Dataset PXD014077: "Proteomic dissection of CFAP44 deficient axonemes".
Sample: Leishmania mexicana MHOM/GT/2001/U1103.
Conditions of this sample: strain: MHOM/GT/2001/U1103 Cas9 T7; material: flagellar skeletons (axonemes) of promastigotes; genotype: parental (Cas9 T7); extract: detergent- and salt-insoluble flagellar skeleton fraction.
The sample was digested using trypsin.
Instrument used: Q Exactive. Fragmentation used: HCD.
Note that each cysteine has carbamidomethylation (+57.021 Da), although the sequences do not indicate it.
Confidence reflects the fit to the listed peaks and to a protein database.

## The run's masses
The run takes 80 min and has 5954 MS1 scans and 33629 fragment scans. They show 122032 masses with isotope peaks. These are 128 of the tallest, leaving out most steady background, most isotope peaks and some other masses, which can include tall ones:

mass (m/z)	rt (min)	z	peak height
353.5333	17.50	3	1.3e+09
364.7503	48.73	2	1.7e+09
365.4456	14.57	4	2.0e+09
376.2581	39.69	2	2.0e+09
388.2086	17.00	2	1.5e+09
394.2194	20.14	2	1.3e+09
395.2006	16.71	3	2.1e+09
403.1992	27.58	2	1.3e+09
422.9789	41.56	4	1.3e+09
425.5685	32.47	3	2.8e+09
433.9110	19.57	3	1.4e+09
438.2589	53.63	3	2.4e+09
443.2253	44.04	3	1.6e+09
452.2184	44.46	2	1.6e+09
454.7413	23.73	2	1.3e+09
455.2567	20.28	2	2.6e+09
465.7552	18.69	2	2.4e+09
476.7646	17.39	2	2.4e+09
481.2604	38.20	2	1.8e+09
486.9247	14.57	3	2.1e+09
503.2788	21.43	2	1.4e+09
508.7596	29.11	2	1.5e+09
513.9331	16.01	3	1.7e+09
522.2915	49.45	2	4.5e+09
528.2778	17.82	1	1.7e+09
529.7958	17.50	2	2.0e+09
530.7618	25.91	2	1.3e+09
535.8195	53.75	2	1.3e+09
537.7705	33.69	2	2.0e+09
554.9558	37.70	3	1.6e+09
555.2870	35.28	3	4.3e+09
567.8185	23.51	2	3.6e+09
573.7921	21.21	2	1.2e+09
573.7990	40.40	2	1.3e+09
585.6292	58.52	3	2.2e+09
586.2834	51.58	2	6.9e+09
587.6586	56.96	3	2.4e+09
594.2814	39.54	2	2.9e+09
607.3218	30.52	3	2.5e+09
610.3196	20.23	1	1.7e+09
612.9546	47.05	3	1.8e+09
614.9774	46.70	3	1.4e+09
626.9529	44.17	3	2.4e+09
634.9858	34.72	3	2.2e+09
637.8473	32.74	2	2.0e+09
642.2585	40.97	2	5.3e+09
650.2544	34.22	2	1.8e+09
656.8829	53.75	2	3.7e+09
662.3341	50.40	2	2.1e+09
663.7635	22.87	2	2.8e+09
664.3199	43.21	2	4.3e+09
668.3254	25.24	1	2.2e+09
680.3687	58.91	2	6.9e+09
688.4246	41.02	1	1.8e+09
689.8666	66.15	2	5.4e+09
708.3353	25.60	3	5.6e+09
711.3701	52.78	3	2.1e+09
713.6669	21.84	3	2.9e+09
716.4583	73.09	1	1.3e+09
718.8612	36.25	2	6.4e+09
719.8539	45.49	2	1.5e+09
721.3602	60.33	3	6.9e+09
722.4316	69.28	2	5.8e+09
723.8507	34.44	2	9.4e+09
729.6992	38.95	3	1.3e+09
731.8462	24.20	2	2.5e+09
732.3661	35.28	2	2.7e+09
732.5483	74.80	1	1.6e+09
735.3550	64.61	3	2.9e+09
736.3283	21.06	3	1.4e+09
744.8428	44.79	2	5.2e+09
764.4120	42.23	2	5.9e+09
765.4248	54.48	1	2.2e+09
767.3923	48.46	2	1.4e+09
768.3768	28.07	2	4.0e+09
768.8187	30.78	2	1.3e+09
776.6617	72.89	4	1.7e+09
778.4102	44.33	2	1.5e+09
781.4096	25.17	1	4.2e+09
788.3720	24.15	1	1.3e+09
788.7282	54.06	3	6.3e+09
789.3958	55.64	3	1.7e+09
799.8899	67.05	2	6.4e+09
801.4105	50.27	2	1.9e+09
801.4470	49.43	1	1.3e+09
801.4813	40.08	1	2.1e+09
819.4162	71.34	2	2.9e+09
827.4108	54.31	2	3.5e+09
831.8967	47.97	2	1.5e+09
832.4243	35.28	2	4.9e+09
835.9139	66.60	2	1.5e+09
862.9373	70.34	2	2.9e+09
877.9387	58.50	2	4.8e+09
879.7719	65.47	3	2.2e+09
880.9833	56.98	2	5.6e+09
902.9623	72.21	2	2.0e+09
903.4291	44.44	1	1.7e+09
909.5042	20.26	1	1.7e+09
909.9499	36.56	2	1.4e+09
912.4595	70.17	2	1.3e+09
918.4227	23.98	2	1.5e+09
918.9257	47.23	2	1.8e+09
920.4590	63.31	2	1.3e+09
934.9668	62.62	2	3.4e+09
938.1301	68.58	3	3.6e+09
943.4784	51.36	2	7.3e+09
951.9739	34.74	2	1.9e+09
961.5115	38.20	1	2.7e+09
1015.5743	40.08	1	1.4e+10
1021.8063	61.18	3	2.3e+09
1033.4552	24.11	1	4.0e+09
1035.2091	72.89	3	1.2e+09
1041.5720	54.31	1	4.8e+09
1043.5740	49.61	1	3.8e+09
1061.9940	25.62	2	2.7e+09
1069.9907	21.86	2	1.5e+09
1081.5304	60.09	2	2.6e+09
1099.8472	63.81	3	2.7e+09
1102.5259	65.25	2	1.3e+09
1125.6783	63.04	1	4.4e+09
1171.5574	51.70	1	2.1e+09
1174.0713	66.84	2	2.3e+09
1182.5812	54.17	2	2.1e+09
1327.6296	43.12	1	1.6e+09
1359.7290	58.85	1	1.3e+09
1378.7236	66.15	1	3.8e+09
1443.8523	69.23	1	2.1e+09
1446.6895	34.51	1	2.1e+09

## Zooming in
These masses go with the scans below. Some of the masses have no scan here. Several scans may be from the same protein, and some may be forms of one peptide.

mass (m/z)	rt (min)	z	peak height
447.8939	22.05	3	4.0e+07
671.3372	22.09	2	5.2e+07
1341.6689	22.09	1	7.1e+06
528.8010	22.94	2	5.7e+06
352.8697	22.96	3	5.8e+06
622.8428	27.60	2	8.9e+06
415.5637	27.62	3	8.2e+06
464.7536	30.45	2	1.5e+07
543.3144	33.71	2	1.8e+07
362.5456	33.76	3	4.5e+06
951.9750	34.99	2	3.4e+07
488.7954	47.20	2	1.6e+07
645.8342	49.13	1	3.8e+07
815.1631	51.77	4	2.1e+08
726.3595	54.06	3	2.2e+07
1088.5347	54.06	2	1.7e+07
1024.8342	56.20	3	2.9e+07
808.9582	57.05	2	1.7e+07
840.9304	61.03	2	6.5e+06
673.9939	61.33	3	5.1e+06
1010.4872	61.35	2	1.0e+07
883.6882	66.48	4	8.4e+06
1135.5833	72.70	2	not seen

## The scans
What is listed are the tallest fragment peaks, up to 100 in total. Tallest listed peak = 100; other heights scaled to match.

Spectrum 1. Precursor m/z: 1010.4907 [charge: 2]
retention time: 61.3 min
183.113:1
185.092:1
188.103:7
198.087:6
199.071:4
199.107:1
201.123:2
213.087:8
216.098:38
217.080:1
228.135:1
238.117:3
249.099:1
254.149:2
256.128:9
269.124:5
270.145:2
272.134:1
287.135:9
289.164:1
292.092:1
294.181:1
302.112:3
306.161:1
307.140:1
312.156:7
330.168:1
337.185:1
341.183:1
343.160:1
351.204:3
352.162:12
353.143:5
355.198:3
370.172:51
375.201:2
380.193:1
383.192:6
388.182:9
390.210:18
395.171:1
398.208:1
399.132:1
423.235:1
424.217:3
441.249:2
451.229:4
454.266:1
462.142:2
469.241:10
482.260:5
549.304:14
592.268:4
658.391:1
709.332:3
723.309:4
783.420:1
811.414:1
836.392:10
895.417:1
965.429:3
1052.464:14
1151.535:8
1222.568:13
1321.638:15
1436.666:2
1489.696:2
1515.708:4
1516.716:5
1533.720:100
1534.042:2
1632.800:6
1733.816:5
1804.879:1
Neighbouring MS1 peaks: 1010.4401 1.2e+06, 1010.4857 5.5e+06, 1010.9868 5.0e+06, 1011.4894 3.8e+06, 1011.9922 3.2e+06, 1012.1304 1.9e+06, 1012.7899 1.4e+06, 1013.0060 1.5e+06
Putative IDs:
1. NTATVPDVAVSELMSDTNR (firm)
Marked peaks:
- 183.113: int. TV-H2O
- 185.092: int. PD-CO
- 188.103: a2
- 198.087: b2-H2O
- 199.071: b2-NH3
- 201.123: int. TV
- 213.087: int. PD
- 216.098: b2
- 217.080: int. SE
- 269.124: b3-H2O
- 272.134: y2-NH3
- 287.135: b3
- 289.164: y2
- 312.156: int. VPD
- 330.168: int. SEL
- 370.172: b4-H2O
- 383.192: int. PDVA
- 388.182: b4
- 390.210: y3
- 469.241: b5-H2O
- 482.260: int. PDVAV
- 592.268: y5
- 723.309: y6
- 836.392: y7
- 965.429: y8
- 1052.464: y9
- 1151.535: y10
- 1222.568: y11
- 1321.638: y12
- 1436.666: y13
- 1533.720: y14
- 1632.800: y15
- 1804.879: y17

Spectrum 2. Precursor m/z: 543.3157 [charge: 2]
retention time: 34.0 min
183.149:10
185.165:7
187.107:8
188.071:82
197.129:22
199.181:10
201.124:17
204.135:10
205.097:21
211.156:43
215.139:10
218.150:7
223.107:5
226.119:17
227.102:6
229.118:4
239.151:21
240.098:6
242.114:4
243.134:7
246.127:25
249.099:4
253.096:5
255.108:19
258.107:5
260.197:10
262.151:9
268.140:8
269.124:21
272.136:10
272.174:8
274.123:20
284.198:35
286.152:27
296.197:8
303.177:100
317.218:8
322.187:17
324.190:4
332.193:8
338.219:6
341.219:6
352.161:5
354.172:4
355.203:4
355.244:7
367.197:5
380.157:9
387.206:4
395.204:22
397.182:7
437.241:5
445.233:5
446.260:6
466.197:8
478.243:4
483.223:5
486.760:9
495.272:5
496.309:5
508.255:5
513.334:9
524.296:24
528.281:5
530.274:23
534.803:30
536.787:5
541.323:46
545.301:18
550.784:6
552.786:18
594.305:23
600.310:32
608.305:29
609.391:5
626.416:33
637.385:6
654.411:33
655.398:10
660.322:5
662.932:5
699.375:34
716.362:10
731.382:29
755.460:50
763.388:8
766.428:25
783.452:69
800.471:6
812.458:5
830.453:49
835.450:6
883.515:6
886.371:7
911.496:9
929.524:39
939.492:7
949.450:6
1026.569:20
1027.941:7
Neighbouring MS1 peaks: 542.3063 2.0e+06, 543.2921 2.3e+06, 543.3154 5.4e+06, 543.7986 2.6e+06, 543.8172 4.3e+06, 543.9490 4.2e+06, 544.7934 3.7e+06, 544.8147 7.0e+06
Putative IDs:
1. RVVWIEQR (firm)
Marked peaks:
- 239.151: b2-NH3
- 286.152: y2-NH3
- 303.177: y2
- 338.219: b3-NH3
- 355.244: b3
- 524.296: b4-NH3
- 528.281: y4-NH3
- 534.803: parent-NH3(2+)
- 541.323: b4
- 545.301: y4
- 626.416: a5
- 637.385: b5-NH3
- 654.411: b5
- 731.382: y5
- 755.460: a6
- 766.428: b6-NH3
- 783.452: b6
- 830.453: y6
- 883.515: a7
- 911.496: b7
- 929.524: y7

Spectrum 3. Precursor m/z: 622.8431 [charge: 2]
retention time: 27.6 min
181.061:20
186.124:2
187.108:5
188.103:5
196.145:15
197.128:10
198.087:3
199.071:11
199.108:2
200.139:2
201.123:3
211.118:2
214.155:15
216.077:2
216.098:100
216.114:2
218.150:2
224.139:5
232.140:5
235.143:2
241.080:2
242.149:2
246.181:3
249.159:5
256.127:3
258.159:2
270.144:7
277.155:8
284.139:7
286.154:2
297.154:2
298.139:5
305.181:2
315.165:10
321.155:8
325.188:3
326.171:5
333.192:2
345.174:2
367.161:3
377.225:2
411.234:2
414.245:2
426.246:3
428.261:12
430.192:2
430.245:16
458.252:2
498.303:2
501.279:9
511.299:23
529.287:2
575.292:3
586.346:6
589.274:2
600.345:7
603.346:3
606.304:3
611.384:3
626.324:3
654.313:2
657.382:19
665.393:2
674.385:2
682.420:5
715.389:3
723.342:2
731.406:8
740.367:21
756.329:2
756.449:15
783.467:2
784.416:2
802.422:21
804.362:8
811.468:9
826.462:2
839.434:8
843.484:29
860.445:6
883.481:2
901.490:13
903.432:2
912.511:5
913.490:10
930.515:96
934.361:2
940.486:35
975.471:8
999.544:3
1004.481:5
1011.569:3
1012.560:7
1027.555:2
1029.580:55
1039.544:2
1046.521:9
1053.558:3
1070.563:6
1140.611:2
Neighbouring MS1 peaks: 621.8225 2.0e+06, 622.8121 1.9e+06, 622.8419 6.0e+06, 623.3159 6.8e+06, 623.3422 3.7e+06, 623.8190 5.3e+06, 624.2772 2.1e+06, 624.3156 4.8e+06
Putative IDs:
1. SQVSSVARPWK (firm)
Marked peaks:
- 187.108: int. VS
- 188.103: a2
- 198.087: b2-H2O
- 199.071: b2-NH3
- 216.098: b2
- 284.139: int. PW
- 297.154: b3-H2O
- 298.139: b3-NH3
- 315.165: b3
- 333.192: y2
- 345.174: int. SSVA
- 414.245: int. SVAR
- 430.245: y3
- 586.346: y4
- 657.382: y5
- 756.449: y6
- 826.462: y7-NH3
- 843.484: y7
- 912.511: y8-H2O
- 913.490: y8-NH3
- 930.515: y8
- 1011.569: y9-H2O
- 1012.560: y9-NH3
- 1029.580: y9
- 1140.611: y10-NH3
Probable co-eluting peptide: QITVNDM[Oxidation]PVGR, charge 2, m/z 623.32; its peaks: y2 232.140, b2 242.149, y4 428.261, y5 575.292, y7 804.362, y8 903.432, y9 1004.481

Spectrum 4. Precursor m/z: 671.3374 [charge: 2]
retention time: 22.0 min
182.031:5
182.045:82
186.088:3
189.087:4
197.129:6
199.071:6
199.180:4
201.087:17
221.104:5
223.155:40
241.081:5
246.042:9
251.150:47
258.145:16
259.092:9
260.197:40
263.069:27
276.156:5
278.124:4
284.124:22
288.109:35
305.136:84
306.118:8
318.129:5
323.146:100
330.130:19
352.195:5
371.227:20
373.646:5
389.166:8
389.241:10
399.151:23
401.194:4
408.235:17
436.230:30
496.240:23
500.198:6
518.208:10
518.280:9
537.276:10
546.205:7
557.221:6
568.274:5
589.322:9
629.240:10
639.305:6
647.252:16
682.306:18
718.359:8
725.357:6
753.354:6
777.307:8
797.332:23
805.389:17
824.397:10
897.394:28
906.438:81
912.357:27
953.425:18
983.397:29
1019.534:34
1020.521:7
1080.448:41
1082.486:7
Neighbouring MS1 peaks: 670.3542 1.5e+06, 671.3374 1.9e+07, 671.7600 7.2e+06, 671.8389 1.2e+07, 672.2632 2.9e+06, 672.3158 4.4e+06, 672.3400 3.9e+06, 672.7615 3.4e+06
Putative IDs:
1. GQHLTSEAEEIK (firm)
Marked peaks:
- 186.088: b2
- 189.087: int. TS
- 201.087: int. EA
- 223.155: int. HL-CO
- 241.081: int. EE-H2O
- 251.150: int. HL
- 259.092: int. EE
- 260.197: y2
- 305.136: b3-H2O
- 306.118: b3-NH3
- 318.129: int. TSE
- 323.146: b3
- 330.130: int. EAE
- 352.195: int. HLT
- 371.227: y3-H2O
- 389.166: int. TSEA
- 389.241: y3
- 408.235: a4
- 436.230: b4
- 518.280: y4
- 537.276: b5
- 589.322: y5
- 718.359: y6
- 725.357: a7
- 753.354: b7
- 805.389: y7
- 824.397: b8
- 906.438: y8
- 953.425: b9
- 1019.534: y9
- 1082.486: b10
Probable co-eluting peptide: DM[Oxidation]PADDGEGYEK, charge 2, m/z 671.76; its peaks: b2 263.069, y2 276.156, y4 496.240, y6 682.306, y7 797.332, y8 912.357, y9 983.397, y10 1080.448

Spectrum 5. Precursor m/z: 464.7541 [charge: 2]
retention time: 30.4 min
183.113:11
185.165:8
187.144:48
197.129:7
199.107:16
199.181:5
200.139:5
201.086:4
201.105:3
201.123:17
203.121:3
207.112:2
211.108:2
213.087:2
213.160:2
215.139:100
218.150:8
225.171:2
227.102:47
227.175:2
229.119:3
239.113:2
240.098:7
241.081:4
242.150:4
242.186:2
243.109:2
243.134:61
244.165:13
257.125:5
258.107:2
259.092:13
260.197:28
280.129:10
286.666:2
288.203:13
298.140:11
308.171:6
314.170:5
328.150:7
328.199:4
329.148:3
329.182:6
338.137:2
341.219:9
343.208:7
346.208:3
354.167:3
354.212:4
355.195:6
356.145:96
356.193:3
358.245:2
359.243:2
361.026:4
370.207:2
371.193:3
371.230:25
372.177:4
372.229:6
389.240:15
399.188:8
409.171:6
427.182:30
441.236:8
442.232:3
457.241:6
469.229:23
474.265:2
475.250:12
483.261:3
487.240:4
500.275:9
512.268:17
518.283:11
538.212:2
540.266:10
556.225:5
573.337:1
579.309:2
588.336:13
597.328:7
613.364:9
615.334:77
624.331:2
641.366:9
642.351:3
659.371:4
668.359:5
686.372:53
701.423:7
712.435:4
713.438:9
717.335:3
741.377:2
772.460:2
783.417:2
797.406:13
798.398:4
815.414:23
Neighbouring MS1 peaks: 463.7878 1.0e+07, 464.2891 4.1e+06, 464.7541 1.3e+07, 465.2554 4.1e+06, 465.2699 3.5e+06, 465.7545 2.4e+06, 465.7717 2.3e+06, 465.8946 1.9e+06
Putative IDs:
1. IEAPEELK (firm)
Marked peaks:
- 199.107: int. PE-CO
- 201.086: int. EA
- 215.139: a2
- 227.102: int. PE
- 241.081: int. EE-H2O
- 242.186: y2-H2O
- 243.134: b2
- 259.092: int. EE
- 260.197: y2
- 280.129: int. EAP-H2O
- 298.140: int. EAP
- 308.171: y5(2+)
- 314.170: b3
- 354.167: int. EEL-H2O
- 356.145: int. PEE
- 371.230: y3-H2O
- 372.177: int. EEL
- 389.240: y3
- 427.182: int. EAPE
- 469.229: int. PEEL
- 500.275: y4-H2O
- 512.268: a5
- 518.283: y4
- 540.266: b5
- 597.328: y5-H2O
- 615.334: y5
- 668.359: y6-H2O
- 686.372: y6
- 797.406: y7-H2O
- 815.414: y7

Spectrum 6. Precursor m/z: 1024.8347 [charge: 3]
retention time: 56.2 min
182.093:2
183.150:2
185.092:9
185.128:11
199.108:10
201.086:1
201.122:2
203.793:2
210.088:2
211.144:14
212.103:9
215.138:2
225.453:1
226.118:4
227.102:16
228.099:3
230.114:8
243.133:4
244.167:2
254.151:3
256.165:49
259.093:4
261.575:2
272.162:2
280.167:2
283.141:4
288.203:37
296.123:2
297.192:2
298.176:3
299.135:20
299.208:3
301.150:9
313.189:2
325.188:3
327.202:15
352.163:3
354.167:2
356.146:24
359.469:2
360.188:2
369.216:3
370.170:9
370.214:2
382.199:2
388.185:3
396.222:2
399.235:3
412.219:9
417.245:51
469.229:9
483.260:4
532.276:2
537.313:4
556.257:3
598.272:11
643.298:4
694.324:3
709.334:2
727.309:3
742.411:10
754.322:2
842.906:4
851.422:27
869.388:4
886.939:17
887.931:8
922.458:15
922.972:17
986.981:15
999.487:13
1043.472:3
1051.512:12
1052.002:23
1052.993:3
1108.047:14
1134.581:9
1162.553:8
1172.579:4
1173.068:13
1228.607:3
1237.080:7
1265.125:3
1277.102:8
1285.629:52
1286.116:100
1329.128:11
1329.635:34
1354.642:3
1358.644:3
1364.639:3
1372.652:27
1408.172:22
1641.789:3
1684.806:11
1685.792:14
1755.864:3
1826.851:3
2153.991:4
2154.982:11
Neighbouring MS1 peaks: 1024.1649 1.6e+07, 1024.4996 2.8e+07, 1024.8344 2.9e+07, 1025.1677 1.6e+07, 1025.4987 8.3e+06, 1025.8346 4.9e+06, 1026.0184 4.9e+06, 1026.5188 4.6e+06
Putative IDs:
1. AAIASSPEELEEAAPQTGRYPCPLDEIR with an M+2 precursor (firm)
Marked peaks:
- 183.150: int. PL-CO
- 185.092: int. SP
- 185.128: int. AI
- 199.108: int. PE-CO
- 201.086: int. EA
- 211.144: int. PL
- 212.103: int. QT-H2O
- 215.138: int. EL-CO
- 226.118: int. PQ
- 227.102: int. PE
- 230.114: int. QT
- 243.133: int. EL
- 254.151: int. IAS-H2O
- 256.165: b3
- 259.093: int. EE
- 272.162: int. IAS
- 288.203: y2
- 299.208: a4
- 327.202: b4
- 356.146: int. PEE
- 396.222: b5-H2O
- 399.235: y3-H2O
- 417.245: y3
- 469.229: int. PEEL
- 483.260: b6-H2O
- 532.276: y4
- 598.272: int. PEELE
- 727.309: int. PEELEE
- 742.411: y6
- 842.906: y14-NH3(2+)
- 851.422: y14(2+)
- 886.939: y15(2+)
- 922.458: y16(2+)
- 986.981: y17(2+)
- 999.487: y8
- 1051.512: y18(2+)
- 1108.047: y19(2+)
- 1162.553: y9
- 1172.579: y20(2+)
- 1237.080: y21(2+)
- 1277.102: y22-NH3(2+)
- 1285.629: y22(2+)
- 1329.128: y23(2+)
- 1329.635: y23(2+) M+1
- 1358.644: y11-NH3
- 1372.652: y24(2+)
- 1408.172: y25(2+)
- 1684.806: y14-NH3
- 1755.864: y15-NH3

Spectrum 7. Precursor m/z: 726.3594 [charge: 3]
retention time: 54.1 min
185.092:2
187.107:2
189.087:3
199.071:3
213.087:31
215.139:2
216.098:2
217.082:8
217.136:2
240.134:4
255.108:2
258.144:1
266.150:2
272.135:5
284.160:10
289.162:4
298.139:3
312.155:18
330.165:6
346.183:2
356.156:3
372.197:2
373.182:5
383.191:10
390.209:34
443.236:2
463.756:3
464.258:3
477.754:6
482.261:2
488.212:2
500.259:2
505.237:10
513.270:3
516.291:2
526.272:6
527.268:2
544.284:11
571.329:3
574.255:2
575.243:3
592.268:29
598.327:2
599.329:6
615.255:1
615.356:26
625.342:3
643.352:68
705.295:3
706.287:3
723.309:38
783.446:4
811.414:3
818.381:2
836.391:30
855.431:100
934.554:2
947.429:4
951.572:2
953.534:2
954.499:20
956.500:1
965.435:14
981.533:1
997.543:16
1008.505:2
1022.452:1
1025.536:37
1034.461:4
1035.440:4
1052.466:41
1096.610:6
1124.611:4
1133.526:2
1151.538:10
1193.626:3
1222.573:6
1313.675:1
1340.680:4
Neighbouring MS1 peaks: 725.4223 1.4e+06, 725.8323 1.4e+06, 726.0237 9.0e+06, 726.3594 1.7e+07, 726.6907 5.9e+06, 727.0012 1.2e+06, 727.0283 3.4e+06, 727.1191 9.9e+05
Putative IDs:
1. RNTATVPDVAVSELMSDTNR with an M+1 precursor (firm)
Marked peaks:
- 185.092: int. PD-CO
- 187.107: int. VS
- 189.087: int. SE-CO
- 199.071: int. SE-H2O
- 213.087: int. PD
- 216.098: int. NT
- 217.082: int. SE
- 240.134: int. AVS-H2O
- 258.144: int. AVS
- 272.135: y2-NH3
- 289.162: y2
- 312.155: int. VPD
- 330.165: int. SEL
- 372.197: b3
- 373.182: y3-NH3
- 383.191: int. PDVA
- 390.209: y3
- 443.236: b4
- 477.754: b9(2+)
- 482.261: int. PDVAV
- 488.212: y4-NH3
- 505.237: y4
- 513.270: b10(2+)
- 516.291: a5
- 526.272: b5-H2O
- 544.284: b5
- 574.255: y5-H2O
- 575.243: y5-NH3
- 592.268: y5
- 615.356: a6
- 625.342: b6-H2O
- 643.352: b6
- 705.295: y6-H2O
- 706.287: y6-NH3
- 723.309: y6
- 818.381: y7-H2O
- 836.391: y7
- 855.431: b8
- 947.429: y8-H2O
- 954.499: b9
- 965.435: y8
- 997.543: a10
- 1008.505: b10-NH3
- 1025.536: b10
- 1034.461: y9-H2O
- 1035.440: y9-NH3
- 1052.466: y9
- 1096.610: a11
- 1124.611: b11
- 1133.526: y10-H2O
- 1151.538: y10
- 1193.626: b12-H2O
- 1222.573: y11
- 1340.680: b13

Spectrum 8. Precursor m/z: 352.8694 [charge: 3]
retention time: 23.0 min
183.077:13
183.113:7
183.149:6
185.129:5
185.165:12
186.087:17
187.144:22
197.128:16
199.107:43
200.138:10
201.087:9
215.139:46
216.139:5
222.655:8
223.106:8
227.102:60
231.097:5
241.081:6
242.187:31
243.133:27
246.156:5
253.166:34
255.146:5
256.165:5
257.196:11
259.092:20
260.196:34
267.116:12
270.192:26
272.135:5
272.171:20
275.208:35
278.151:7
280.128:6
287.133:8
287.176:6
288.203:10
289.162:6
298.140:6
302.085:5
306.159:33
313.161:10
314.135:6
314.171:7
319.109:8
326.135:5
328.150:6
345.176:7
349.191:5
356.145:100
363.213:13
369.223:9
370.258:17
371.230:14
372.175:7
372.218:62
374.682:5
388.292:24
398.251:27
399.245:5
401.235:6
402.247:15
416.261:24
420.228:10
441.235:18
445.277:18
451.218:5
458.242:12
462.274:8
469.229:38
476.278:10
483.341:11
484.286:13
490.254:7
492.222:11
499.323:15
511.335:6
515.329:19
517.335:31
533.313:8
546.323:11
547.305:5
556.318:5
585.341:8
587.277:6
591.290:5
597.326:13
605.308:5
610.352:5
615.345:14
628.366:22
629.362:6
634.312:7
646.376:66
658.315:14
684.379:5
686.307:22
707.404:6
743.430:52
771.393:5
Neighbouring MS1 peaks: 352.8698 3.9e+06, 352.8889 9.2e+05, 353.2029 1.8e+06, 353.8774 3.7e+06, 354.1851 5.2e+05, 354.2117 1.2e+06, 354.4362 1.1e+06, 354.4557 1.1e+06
Against scan 5, the neutral mass is about 128.09 Da heavier. Recurring here: that scan's b2 and b3. Moved by the same mass, divided by the ion's charge: scan 5's y2 to 388.292 (y3 here), y3 to 517.335 (y4 here), y4 to 646.376 (y5 here), y5 to 743.430 (y6 here), y5(2+) to 372.218 (y6(2+) here).
Putative IDs:
1. IEAPEELKK (firm)
Marked peaks:
- 215.139: a2
- 243.133: b2
- 257.196: y2-H2O
- 275.208: y2
- 280.128: int. EAP-H2O
- 298.140: int. EAP
- 314.171: b3
- 356.145: int. PEE
- 363.213: y6-H2O(2+)
- 371.230: int. ELK
- 372.175: int. EEL
- 372.218: y6(2+)
- 388.292: y3
- 469.229: int. PEEL
- 499.323: y4-H2O
- 517.335: y4
- 597.326: int. PEELK
- 628.366: y5-H2O
- 646.376: y5
- 743.430: y6

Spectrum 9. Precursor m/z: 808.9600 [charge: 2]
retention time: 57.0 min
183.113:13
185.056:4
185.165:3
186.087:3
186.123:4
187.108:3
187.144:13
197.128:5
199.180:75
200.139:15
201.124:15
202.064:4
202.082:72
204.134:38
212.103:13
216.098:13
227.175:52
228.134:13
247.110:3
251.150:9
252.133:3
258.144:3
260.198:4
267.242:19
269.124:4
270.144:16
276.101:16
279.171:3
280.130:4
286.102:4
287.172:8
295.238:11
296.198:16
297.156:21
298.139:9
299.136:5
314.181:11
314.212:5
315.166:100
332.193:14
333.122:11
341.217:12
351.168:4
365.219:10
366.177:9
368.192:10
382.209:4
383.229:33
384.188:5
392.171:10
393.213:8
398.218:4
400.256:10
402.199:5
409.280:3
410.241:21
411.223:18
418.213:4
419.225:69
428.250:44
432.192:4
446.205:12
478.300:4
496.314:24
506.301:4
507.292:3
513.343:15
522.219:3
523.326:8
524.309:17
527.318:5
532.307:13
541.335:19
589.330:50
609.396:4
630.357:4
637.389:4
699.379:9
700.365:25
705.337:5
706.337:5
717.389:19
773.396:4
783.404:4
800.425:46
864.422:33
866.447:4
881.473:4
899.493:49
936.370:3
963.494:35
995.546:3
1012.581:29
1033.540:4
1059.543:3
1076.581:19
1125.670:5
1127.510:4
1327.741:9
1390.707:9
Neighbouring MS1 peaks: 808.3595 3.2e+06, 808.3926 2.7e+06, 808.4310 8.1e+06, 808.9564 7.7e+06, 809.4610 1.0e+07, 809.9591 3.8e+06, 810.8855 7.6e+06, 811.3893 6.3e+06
Putative IDs:
1. LLSNLLVM[Oxidation]QGLSQGK (firm)
Marked peaks:
- 183.113: int. LS-H2O
- 186.087: int. QG
- 186.123: y2-H2O
- 187.108: y2-NH3
- 199.180: a2
- 200.139: int. NL-CO
- 201.124: int. LS
- 202.082: int. SN
- 204.134: y2
- 216.098: int. SQ
- 227.175: b2
- 228.134: int. NL
- 247.110: int. VM[Oxidation]
- 258.144: int. GLS
- 276.101: int. M[Oxidation]Q
- 296.198: b3-H2O
- 314.181: y3-H2O
- 315.166: y3-NH3
- 332.193: y3
- 333.122: int. M[Oxidation]QG
- 341.217: int. NLL
- 400.256: a4
- 402.199: y4-NH3
- 410.241: b4-H2O
- 411.223: b4-NH3
- 419.225: y4
- 428.250: b4
- 432.192: int. VM[Oxidation]QG
- 446.205: int. M[Oxidation]QGL
- 513.343: a5
- 523.326: b5-H2O
- 524.309: b5-NH3
- 532.307: y5
- 541.335: b5
- 589.330: y6
- 637.389: b6-NH3
- 699.379: y7-H2O
- 700.365: y7-NH3
- 717.389: y7
- 800.425: y8-CH4SO
- 864.422: y8
- 899.493: y9-CH4SO
- 963.494: y9
- 1012.581: y10-CH4SO
- 1059.543: y10-NH3
- 1076.581: y10
- 1125.670: y11-CH4SO

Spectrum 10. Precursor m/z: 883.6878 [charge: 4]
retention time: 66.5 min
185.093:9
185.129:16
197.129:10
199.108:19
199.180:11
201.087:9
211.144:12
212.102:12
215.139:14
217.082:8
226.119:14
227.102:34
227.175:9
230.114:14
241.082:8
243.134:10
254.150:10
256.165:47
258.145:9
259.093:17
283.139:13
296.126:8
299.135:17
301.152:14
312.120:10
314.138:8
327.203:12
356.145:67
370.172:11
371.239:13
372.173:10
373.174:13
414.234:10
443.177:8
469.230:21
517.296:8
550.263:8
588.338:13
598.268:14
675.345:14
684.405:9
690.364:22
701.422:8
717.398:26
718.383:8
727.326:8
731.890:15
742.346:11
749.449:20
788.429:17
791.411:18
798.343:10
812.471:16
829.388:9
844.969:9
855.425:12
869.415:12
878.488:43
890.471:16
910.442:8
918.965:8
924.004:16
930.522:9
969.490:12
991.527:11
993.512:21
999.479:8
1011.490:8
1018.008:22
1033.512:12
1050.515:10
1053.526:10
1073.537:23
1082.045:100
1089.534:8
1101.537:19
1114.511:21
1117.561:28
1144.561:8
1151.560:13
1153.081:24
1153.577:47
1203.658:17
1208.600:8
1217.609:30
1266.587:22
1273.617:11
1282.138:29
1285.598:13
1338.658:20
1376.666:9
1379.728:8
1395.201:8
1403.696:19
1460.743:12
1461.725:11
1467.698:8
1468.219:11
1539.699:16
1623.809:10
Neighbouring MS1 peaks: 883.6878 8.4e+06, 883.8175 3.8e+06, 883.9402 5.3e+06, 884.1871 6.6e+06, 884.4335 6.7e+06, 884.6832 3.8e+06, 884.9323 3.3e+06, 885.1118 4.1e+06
Putative IDs:
1. AAIASSPEELEEAAPQTGRYPCPLDEIRFWK (firm)
Marked peaks:
- 256.165: b3
- 327.203: b4
- 356.145: int. PEE
- 414.234: b5
- 443.177: int. SPEE
- 469.230: int. PEEL
- 598.268: int. PEELE
- 749.449: y5
- 878.488: y6
- 890.471: y13(2+)
- 910.442: y14-NH3(2+)
- 918.965: y14(2+)
- 969.490: b10
- 993.512: y7
- 1033.512: y16(2+)
- 1073.537: y17-NH3(2+)
- 1082.045: y17(2+)
- 1117.561: y18(2+)
- 1144.561: y19-NH3(2+)
- 1153.081: y19(2+)
- 1153.577: y19(2+) M+1
- 1203.658: y9
- 1208.600: y20-H2O(2+)
- 1217.609: y20(2+)
- 1273.617: y21-NH3(2+)
- 1282.138: y21(2+)
- 1338.658: y22(2+)
- 1460.743: y11
- 1467.698: y24(2+)
- 1623.809: y12

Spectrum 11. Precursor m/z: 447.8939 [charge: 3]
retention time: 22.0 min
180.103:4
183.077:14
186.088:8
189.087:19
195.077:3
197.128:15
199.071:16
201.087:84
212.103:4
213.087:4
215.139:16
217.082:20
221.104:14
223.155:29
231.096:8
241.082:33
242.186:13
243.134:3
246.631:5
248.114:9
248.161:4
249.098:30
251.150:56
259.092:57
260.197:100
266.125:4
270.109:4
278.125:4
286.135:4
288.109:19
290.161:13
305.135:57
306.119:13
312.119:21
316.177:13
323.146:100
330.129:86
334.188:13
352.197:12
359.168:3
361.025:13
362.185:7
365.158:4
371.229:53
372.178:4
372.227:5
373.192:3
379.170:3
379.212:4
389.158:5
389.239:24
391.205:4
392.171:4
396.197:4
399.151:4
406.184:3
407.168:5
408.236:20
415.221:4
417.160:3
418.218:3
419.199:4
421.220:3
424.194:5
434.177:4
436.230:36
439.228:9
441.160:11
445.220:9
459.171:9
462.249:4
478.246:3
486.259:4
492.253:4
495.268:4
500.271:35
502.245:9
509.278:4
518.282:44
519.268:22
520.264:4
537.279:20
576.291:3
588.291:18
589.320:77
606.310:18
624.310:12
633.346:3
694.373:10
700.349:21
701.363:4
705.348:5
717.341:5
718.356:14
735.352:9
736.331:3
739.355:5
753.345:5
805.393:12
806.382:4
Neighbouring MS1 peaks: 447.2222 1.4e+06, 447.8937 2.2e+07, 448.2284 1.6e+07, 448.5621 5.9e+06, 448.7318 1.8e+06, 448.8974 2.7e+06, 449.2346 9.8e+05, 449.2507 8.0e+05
The same neutral mass as scan 4, at another charge and at about the same time. The peaks in common include that scan's b5, b7, y2, y3, y4, y5, y6 and y7.
Putative IDs:
1. GQHLTSEAEEIK (firm)
Marked peaks:
- 183.077: int. EA-H2O
- 186.088: b2
- 189.087: int. TS
- 197.128: int. LT-H2O
- 199.071: int. SE-H2O
- 201.087: int. EA
- 215.139: int. LT
- 217.082: int. SE
- 223.155: int. HL-CO
- 231.096: int. EE-CO
- 241.082: int. EE-H2O
- 242.186: y2-H2O
- 243.134: int. EI
- 251.150: int. HL
- 259.092: int. EE
- 260.197: y2
- 266.125: int. QH
- 305.135: b3-H2O
- 306.119: b3-NH3
- 312.119: int. EAE-H2O
- 323.146: b3
- 330.129: int. EAE
- 334.188: int. HLT-H2O
- 352.197: int. HLT
- 371.229: y3-H2O
- 372.178: int. EEI
- 389.239: y3
- 408.236: a4
- 417.160: int. SEAE
- 418.218: b4-H2O
- 419.199: b4-NH3
- 436.230: b4
- 439.228: int. HLTS
- 459.171: int. EAEE
- 500.271: y4-H2O
- 518.282: y4
- 519.268: b5-H2O
- 537.279: b5
- 589.320: y5
- 624.310: b6
- 700.349: y6-H2O
- 718.356: y6
- 736.331: b7-NH3
- 753.345: b7
- 805.393: y7
- 806.382: b8-H2O

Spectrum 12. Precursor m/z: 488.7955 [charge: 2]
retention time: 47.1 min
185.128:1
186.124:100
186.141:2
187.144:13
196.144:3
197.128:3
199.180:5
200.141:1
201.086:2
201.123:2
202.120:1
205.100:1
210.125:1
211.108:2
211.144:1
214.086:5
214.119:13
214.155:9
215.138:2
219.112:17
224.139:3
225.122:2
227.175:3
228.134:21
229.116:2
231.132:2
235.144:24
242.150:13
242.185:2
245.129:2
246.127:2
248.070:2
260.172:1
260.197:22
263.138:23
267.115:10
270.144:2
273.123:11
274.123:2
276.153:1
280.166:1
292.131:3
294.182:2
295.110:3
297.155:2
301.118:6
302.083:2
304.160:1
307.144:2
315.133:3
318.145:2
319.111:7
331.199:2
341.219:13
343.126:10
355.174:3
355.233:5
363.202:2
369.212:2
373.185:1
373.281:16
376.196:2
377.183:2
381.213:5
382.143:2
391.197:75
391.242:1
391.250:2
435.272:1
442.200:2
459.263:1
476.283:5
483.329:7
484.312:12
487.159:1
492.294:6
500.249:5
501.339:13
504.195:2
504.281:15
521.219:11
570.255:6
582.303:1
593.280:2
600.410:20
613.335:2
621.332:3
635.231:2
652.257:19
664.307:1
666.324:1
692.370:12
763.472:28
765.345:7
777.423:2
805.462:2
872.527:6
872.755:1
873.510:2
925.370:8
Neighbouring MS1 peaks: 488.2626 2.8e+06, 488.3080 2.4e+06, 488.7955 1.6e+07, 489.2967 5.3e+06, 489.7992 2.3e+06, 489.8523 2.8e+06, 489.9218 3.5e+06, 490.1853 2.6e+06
Putative IDs:
1. NVYVQILK (firm)
Marked peaks:
- 186.124: a2
- 214.119: b2
- 242.185: y2-H2O
- 260.197: y2
- 341.219: int. VQI
- 355.233: int. QIL
- 373.281: y3
- 377.183: b3
- 391.197: int. YVQ
- 483.329: y4-H2O
- 484.312: y4-NH3
- 501.339: y4
- 504.281: int. YVQI
- 600.410: y5
- 763.472: y6

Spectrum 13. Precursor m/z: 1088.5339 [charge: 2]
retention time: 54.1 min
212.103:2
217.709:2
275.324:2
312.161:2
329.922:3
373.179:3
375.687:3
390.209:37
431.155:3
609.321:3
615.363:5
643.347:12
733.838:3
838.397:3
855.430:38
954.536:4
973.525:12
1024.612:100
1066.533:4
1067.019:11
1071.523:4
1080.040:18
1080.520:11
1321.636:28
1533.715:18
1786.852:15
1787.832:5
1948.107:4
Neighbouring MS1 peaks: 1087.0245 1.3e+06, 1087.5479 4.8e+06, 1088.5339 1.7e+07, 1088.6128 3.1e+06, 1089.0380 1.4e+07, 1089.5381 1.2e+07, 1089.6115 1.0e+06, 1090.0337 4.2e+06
Compared with scan 1, this peptide measures about 156.09 Da heavier. Recurring here: that scan's y3, y12 and y14.
Putative IDs:
1. RNTATVPDVAVSELMSDTNR (tentative)
Marked peaks:
- 373.179: y3-NH3
- 390.209: y3
- 643.347: b6
- 838.397: b8-NH3
- 855.430: b8
- 1321.636: y12
- 1533.715: y14
- 1786.852: b17
- 1787.832: y17-NH3

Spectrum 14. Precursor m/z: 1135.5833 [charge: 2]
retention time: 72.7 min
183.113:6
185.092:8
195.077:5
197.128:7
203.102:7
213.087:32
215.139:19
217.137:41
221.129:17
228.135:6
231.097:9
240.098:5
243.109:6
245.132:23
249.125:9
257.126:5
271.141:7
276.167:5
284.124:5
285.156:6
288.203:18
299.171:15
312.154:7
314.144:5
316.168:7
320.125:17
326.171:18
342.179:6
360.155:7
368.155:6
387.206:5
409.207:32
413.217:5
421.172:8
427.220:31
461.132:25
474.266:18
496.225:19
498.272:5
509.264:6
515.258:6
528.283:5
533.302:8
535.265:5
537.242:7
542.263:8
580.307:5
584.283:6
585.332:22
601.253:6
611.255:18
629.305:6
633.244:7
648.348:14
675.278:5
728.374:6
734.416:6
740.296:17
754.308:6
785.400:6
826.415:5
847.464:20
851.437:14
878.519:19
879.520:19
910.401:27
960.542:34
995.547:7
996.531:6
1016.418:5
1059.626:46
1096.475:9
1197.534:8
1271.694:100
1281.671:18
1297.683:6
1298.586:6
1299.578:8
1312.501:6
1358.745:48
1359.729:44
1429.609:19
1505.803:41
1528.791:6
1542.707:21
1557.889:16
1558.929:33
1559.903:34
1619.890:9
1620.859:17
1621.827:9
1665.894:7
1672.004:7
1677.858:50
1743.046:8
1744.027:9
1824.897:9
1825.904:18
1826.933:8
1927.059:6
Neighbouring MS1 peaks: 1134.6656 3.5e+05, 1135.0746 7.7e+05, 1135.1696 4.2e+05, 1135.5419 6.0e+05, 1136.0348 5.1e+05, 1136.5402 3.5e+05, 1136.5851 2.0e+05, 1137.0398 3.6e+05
Putative IDs:
1. ETITFGDFSPDVLNSLSAVTR with an M+1 precursor (good)
Marked peaks:
- 203.102: a2
- 213.087: b2-H2O
- 231.097: b2
- 276.167: y2
- 312.154: int. PDV
- 320.125: int. FGD
- 326.171: b3-H2O
- 421.172: int. TFGD
- 427.220: b4-H2O
- 533.302: y5
- 847.464: y8
- 960.542: y9
- 1059.626: y10
- 1271.694: y12
- 1358.745: y13
- 1505.803: y14
- 1677.858: y16
- 1824.897: y17
- 1825.904: y17 M+1

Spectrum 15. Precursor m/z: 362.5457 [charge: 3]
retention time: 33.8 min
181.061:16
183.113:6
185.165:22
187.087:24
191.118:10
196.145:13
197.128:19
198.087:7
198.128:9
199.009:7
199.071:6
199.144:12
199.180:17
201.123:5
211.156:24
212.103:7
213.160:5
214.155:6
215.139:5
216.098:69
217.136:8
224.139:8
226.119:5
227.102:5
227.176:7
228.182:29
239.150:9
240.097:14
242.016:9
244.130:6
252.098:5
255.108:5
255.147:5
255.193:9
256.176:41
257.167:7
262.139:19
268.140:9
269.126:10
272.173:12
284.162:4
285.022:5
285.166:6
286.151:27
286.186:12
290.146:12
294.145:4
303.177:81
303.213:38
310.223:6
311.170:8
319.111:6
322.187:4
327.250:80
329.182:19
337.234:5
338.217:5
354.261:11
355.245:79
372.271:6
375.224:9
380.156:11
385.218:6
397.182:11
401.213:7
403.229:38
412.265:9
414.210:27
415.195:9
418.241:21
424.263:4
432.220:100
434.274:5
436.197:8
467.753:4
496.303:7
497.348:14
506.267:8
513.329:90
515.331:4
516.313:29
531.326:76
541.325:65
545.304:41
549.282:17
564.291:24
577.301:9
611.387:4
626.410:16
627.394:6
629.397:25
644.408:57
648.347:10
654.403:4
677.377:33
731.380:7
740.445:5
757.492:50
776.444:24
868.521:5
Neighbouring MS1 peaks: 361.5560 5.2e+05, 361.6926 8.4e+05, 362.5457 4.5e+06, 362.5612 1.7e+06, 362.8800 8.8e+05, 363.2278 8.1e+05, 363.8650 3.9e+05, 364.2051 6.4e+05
Same neutral mass as scan 2, at another charge and at about the same time. Recurring here: that scan's b3, b4, b5, y2, y4 and y5.
Putative IDs:
1. RVVWIEQR (firm)
Marked peaks:
- 228.182: a2
- 239.150: b2-NH3
- 256.176: b2
- 285.166: y2-H2O
- 286.151: y2-NH3
- 303.177: y2
- 327.250: a3
- 337.234: b3-H2O
- 338.217: b3-NH3
- 355.245: b3
- 414.210: y3-H2O
- 415.195: y3-NH3
- 432.220: y3
- 513.329: a4
- 541.325: b4
- 545.304: y4
- 626.410: a5
- 654.403: b5
- 731.380: y5

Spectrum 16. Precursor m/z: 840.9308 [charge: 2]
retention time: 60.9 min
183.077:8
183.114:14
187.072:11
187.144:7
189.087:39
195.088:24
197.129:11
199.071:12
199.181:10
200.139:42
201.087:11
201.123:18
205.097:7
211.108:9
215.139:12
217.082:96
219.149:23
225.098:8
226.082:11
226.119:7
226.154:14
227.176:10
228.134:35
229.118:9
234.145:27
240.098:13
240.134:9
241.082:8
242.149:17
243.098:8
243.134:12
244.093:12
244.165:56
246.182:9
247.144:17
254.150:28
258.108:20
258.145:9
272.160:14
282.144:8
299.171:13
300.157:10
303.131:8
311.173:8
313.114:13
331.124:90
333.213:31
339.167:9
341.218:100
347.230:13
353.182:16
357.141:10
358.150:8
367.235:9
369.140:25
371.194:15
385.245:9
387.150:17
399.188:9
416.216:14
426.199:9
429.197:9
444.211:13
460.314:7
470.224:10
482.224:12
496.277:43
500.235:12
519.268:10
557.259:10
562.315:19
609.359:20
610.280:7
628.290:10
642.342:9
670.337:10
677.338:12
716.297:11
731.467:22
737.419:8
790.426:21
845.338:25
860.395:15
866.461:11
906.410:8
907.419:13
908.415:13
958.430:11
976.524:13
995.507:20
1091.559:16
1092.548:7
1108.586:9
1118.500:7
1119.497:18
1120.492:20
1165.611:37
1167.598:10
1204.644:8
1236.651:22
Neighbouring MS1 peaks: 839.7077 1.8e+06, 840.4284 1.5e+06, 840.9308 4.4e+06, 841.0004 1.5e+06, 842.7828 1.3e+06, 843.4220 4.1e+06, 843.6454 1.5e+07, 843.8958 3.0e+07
Putative IDs:
1. SENLAGLEEQLYSVK with an M+1 precursor (firm)
Marked peaks:
- 189.087: a2
- 199.071: b2-H2O
- 217.082: b2
- 242.149: int. LAG
- 246.182: y2
- 282.144: int. GLE-H2O
- 299.171: int. NLA
- 300.157: int. GLE
- 303.131: a3
- 313.114: b3-H2O
- 331.124: b3
- 333.213: y3
- 353.182: int. EQL-H2O
- 369.140: int. EEQ-H2O
- 371.194: int. EQL
- 387.150: int. EEQ
- 416.216: a4
- 426.199: b4-H2O
- 429.197: int. GLEE
- 444.211: b4
- 496.277: y4
- 500.235: int. LEEQ
- 609.359: y5
- 737.419: y6
- 866.461: y7
- 995.507: y8
- 1091.559: y9-NH3
- 1108.586: y9
- 1165.611: y10
- 1236.651: y11

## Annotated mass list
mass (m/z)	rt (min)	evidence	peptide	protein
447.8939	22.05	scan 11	GQHLTSEAEEIK	Dynein heavy chain (E9API9)
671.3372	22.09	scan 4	GQHLTSEAEEIK	Dynein heavy chain (E9API9)
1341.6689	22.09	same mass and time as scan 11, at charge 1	GQHLTSEAEEIK	Dynein heavy chain (E9API9)
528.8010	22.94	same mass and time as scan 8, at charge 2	IEAPEELKK	Dynein heavy chain (E9API9)
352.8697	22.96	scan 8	IEAPEELKK	Dynein heavy chain (E9API9)
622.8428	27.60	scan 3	SQVSSVARPWK	Dynein heavy chain (E9API9)
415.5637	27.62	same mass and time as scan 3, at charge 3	SQVSSVARPWK	Dynein heavy chain (E9API9)
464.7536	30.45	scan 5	IEAPEELK	Dynein heavy chain (E9API9)
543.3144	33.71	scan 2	RVVWIEQR	Dynein heavy chain (E9API9)
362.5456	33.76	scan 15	RVVWIEQR	Dynein heavy chain (E9API9)
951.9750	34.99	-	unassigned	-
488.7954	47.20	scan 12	NVYVQILK	Dynein heavy chain (E9API9)
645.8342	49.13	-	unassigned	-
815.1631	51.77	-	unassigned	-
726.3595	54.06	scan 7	RNTATVPDVAVSELMSDTNR with an M+1 precursor	Dynein heavy chain (E9API9)
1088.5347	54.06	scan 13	RNTATVPDVAVSELMSDTNR (uncertain)	Dynein heavy chain (E9API9), if the peptide is right
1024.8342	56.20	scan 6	AAIASSPEELEEAAPQTGRYPCPLDEIR with an M+2 precursor	Dynein heavy chain (E9API9)
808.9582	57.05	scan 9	LLSNLLVM[Oxidation]QGLSQGK	Dynein heavy chain (E9API9)
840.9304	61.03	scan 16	SENLAGLEEQLYSVK with an M+1 precursor	Dynein heavy chain (E9API9)
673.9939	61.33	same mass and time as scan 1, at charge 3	NTATVPDVAVSELMSDTNR	Dynein heavy chain (E9API9)
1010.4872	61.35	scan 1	NTATVPDVAVSELMSDTNR	Dynein heavy chain (E9API9)
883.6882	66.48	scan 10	AAIASSPEELEEAAPQTGRYPCPLDEIRFWK	Dynein heavy chain (E9API9)
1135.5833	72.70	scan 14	ETITFGDFSPDVLNSLSAVTR with an M+1 precursor	Dynein heavy chain (E9API9)

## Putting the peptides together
- Scans 1, 2, 3, 4, 5, 6, 7, 8, 9, 10, 11, 12, 14, 15 and 16: 13 peptides of Dynein heavy chain (LMXM_13_1650, E9API9). These scans cover residues 14-21, 72-80, 101-129, 133-167, 207-237, 240-254, 402-412 and 455-466 of its 4667 residues. Scan 13 may belong here too.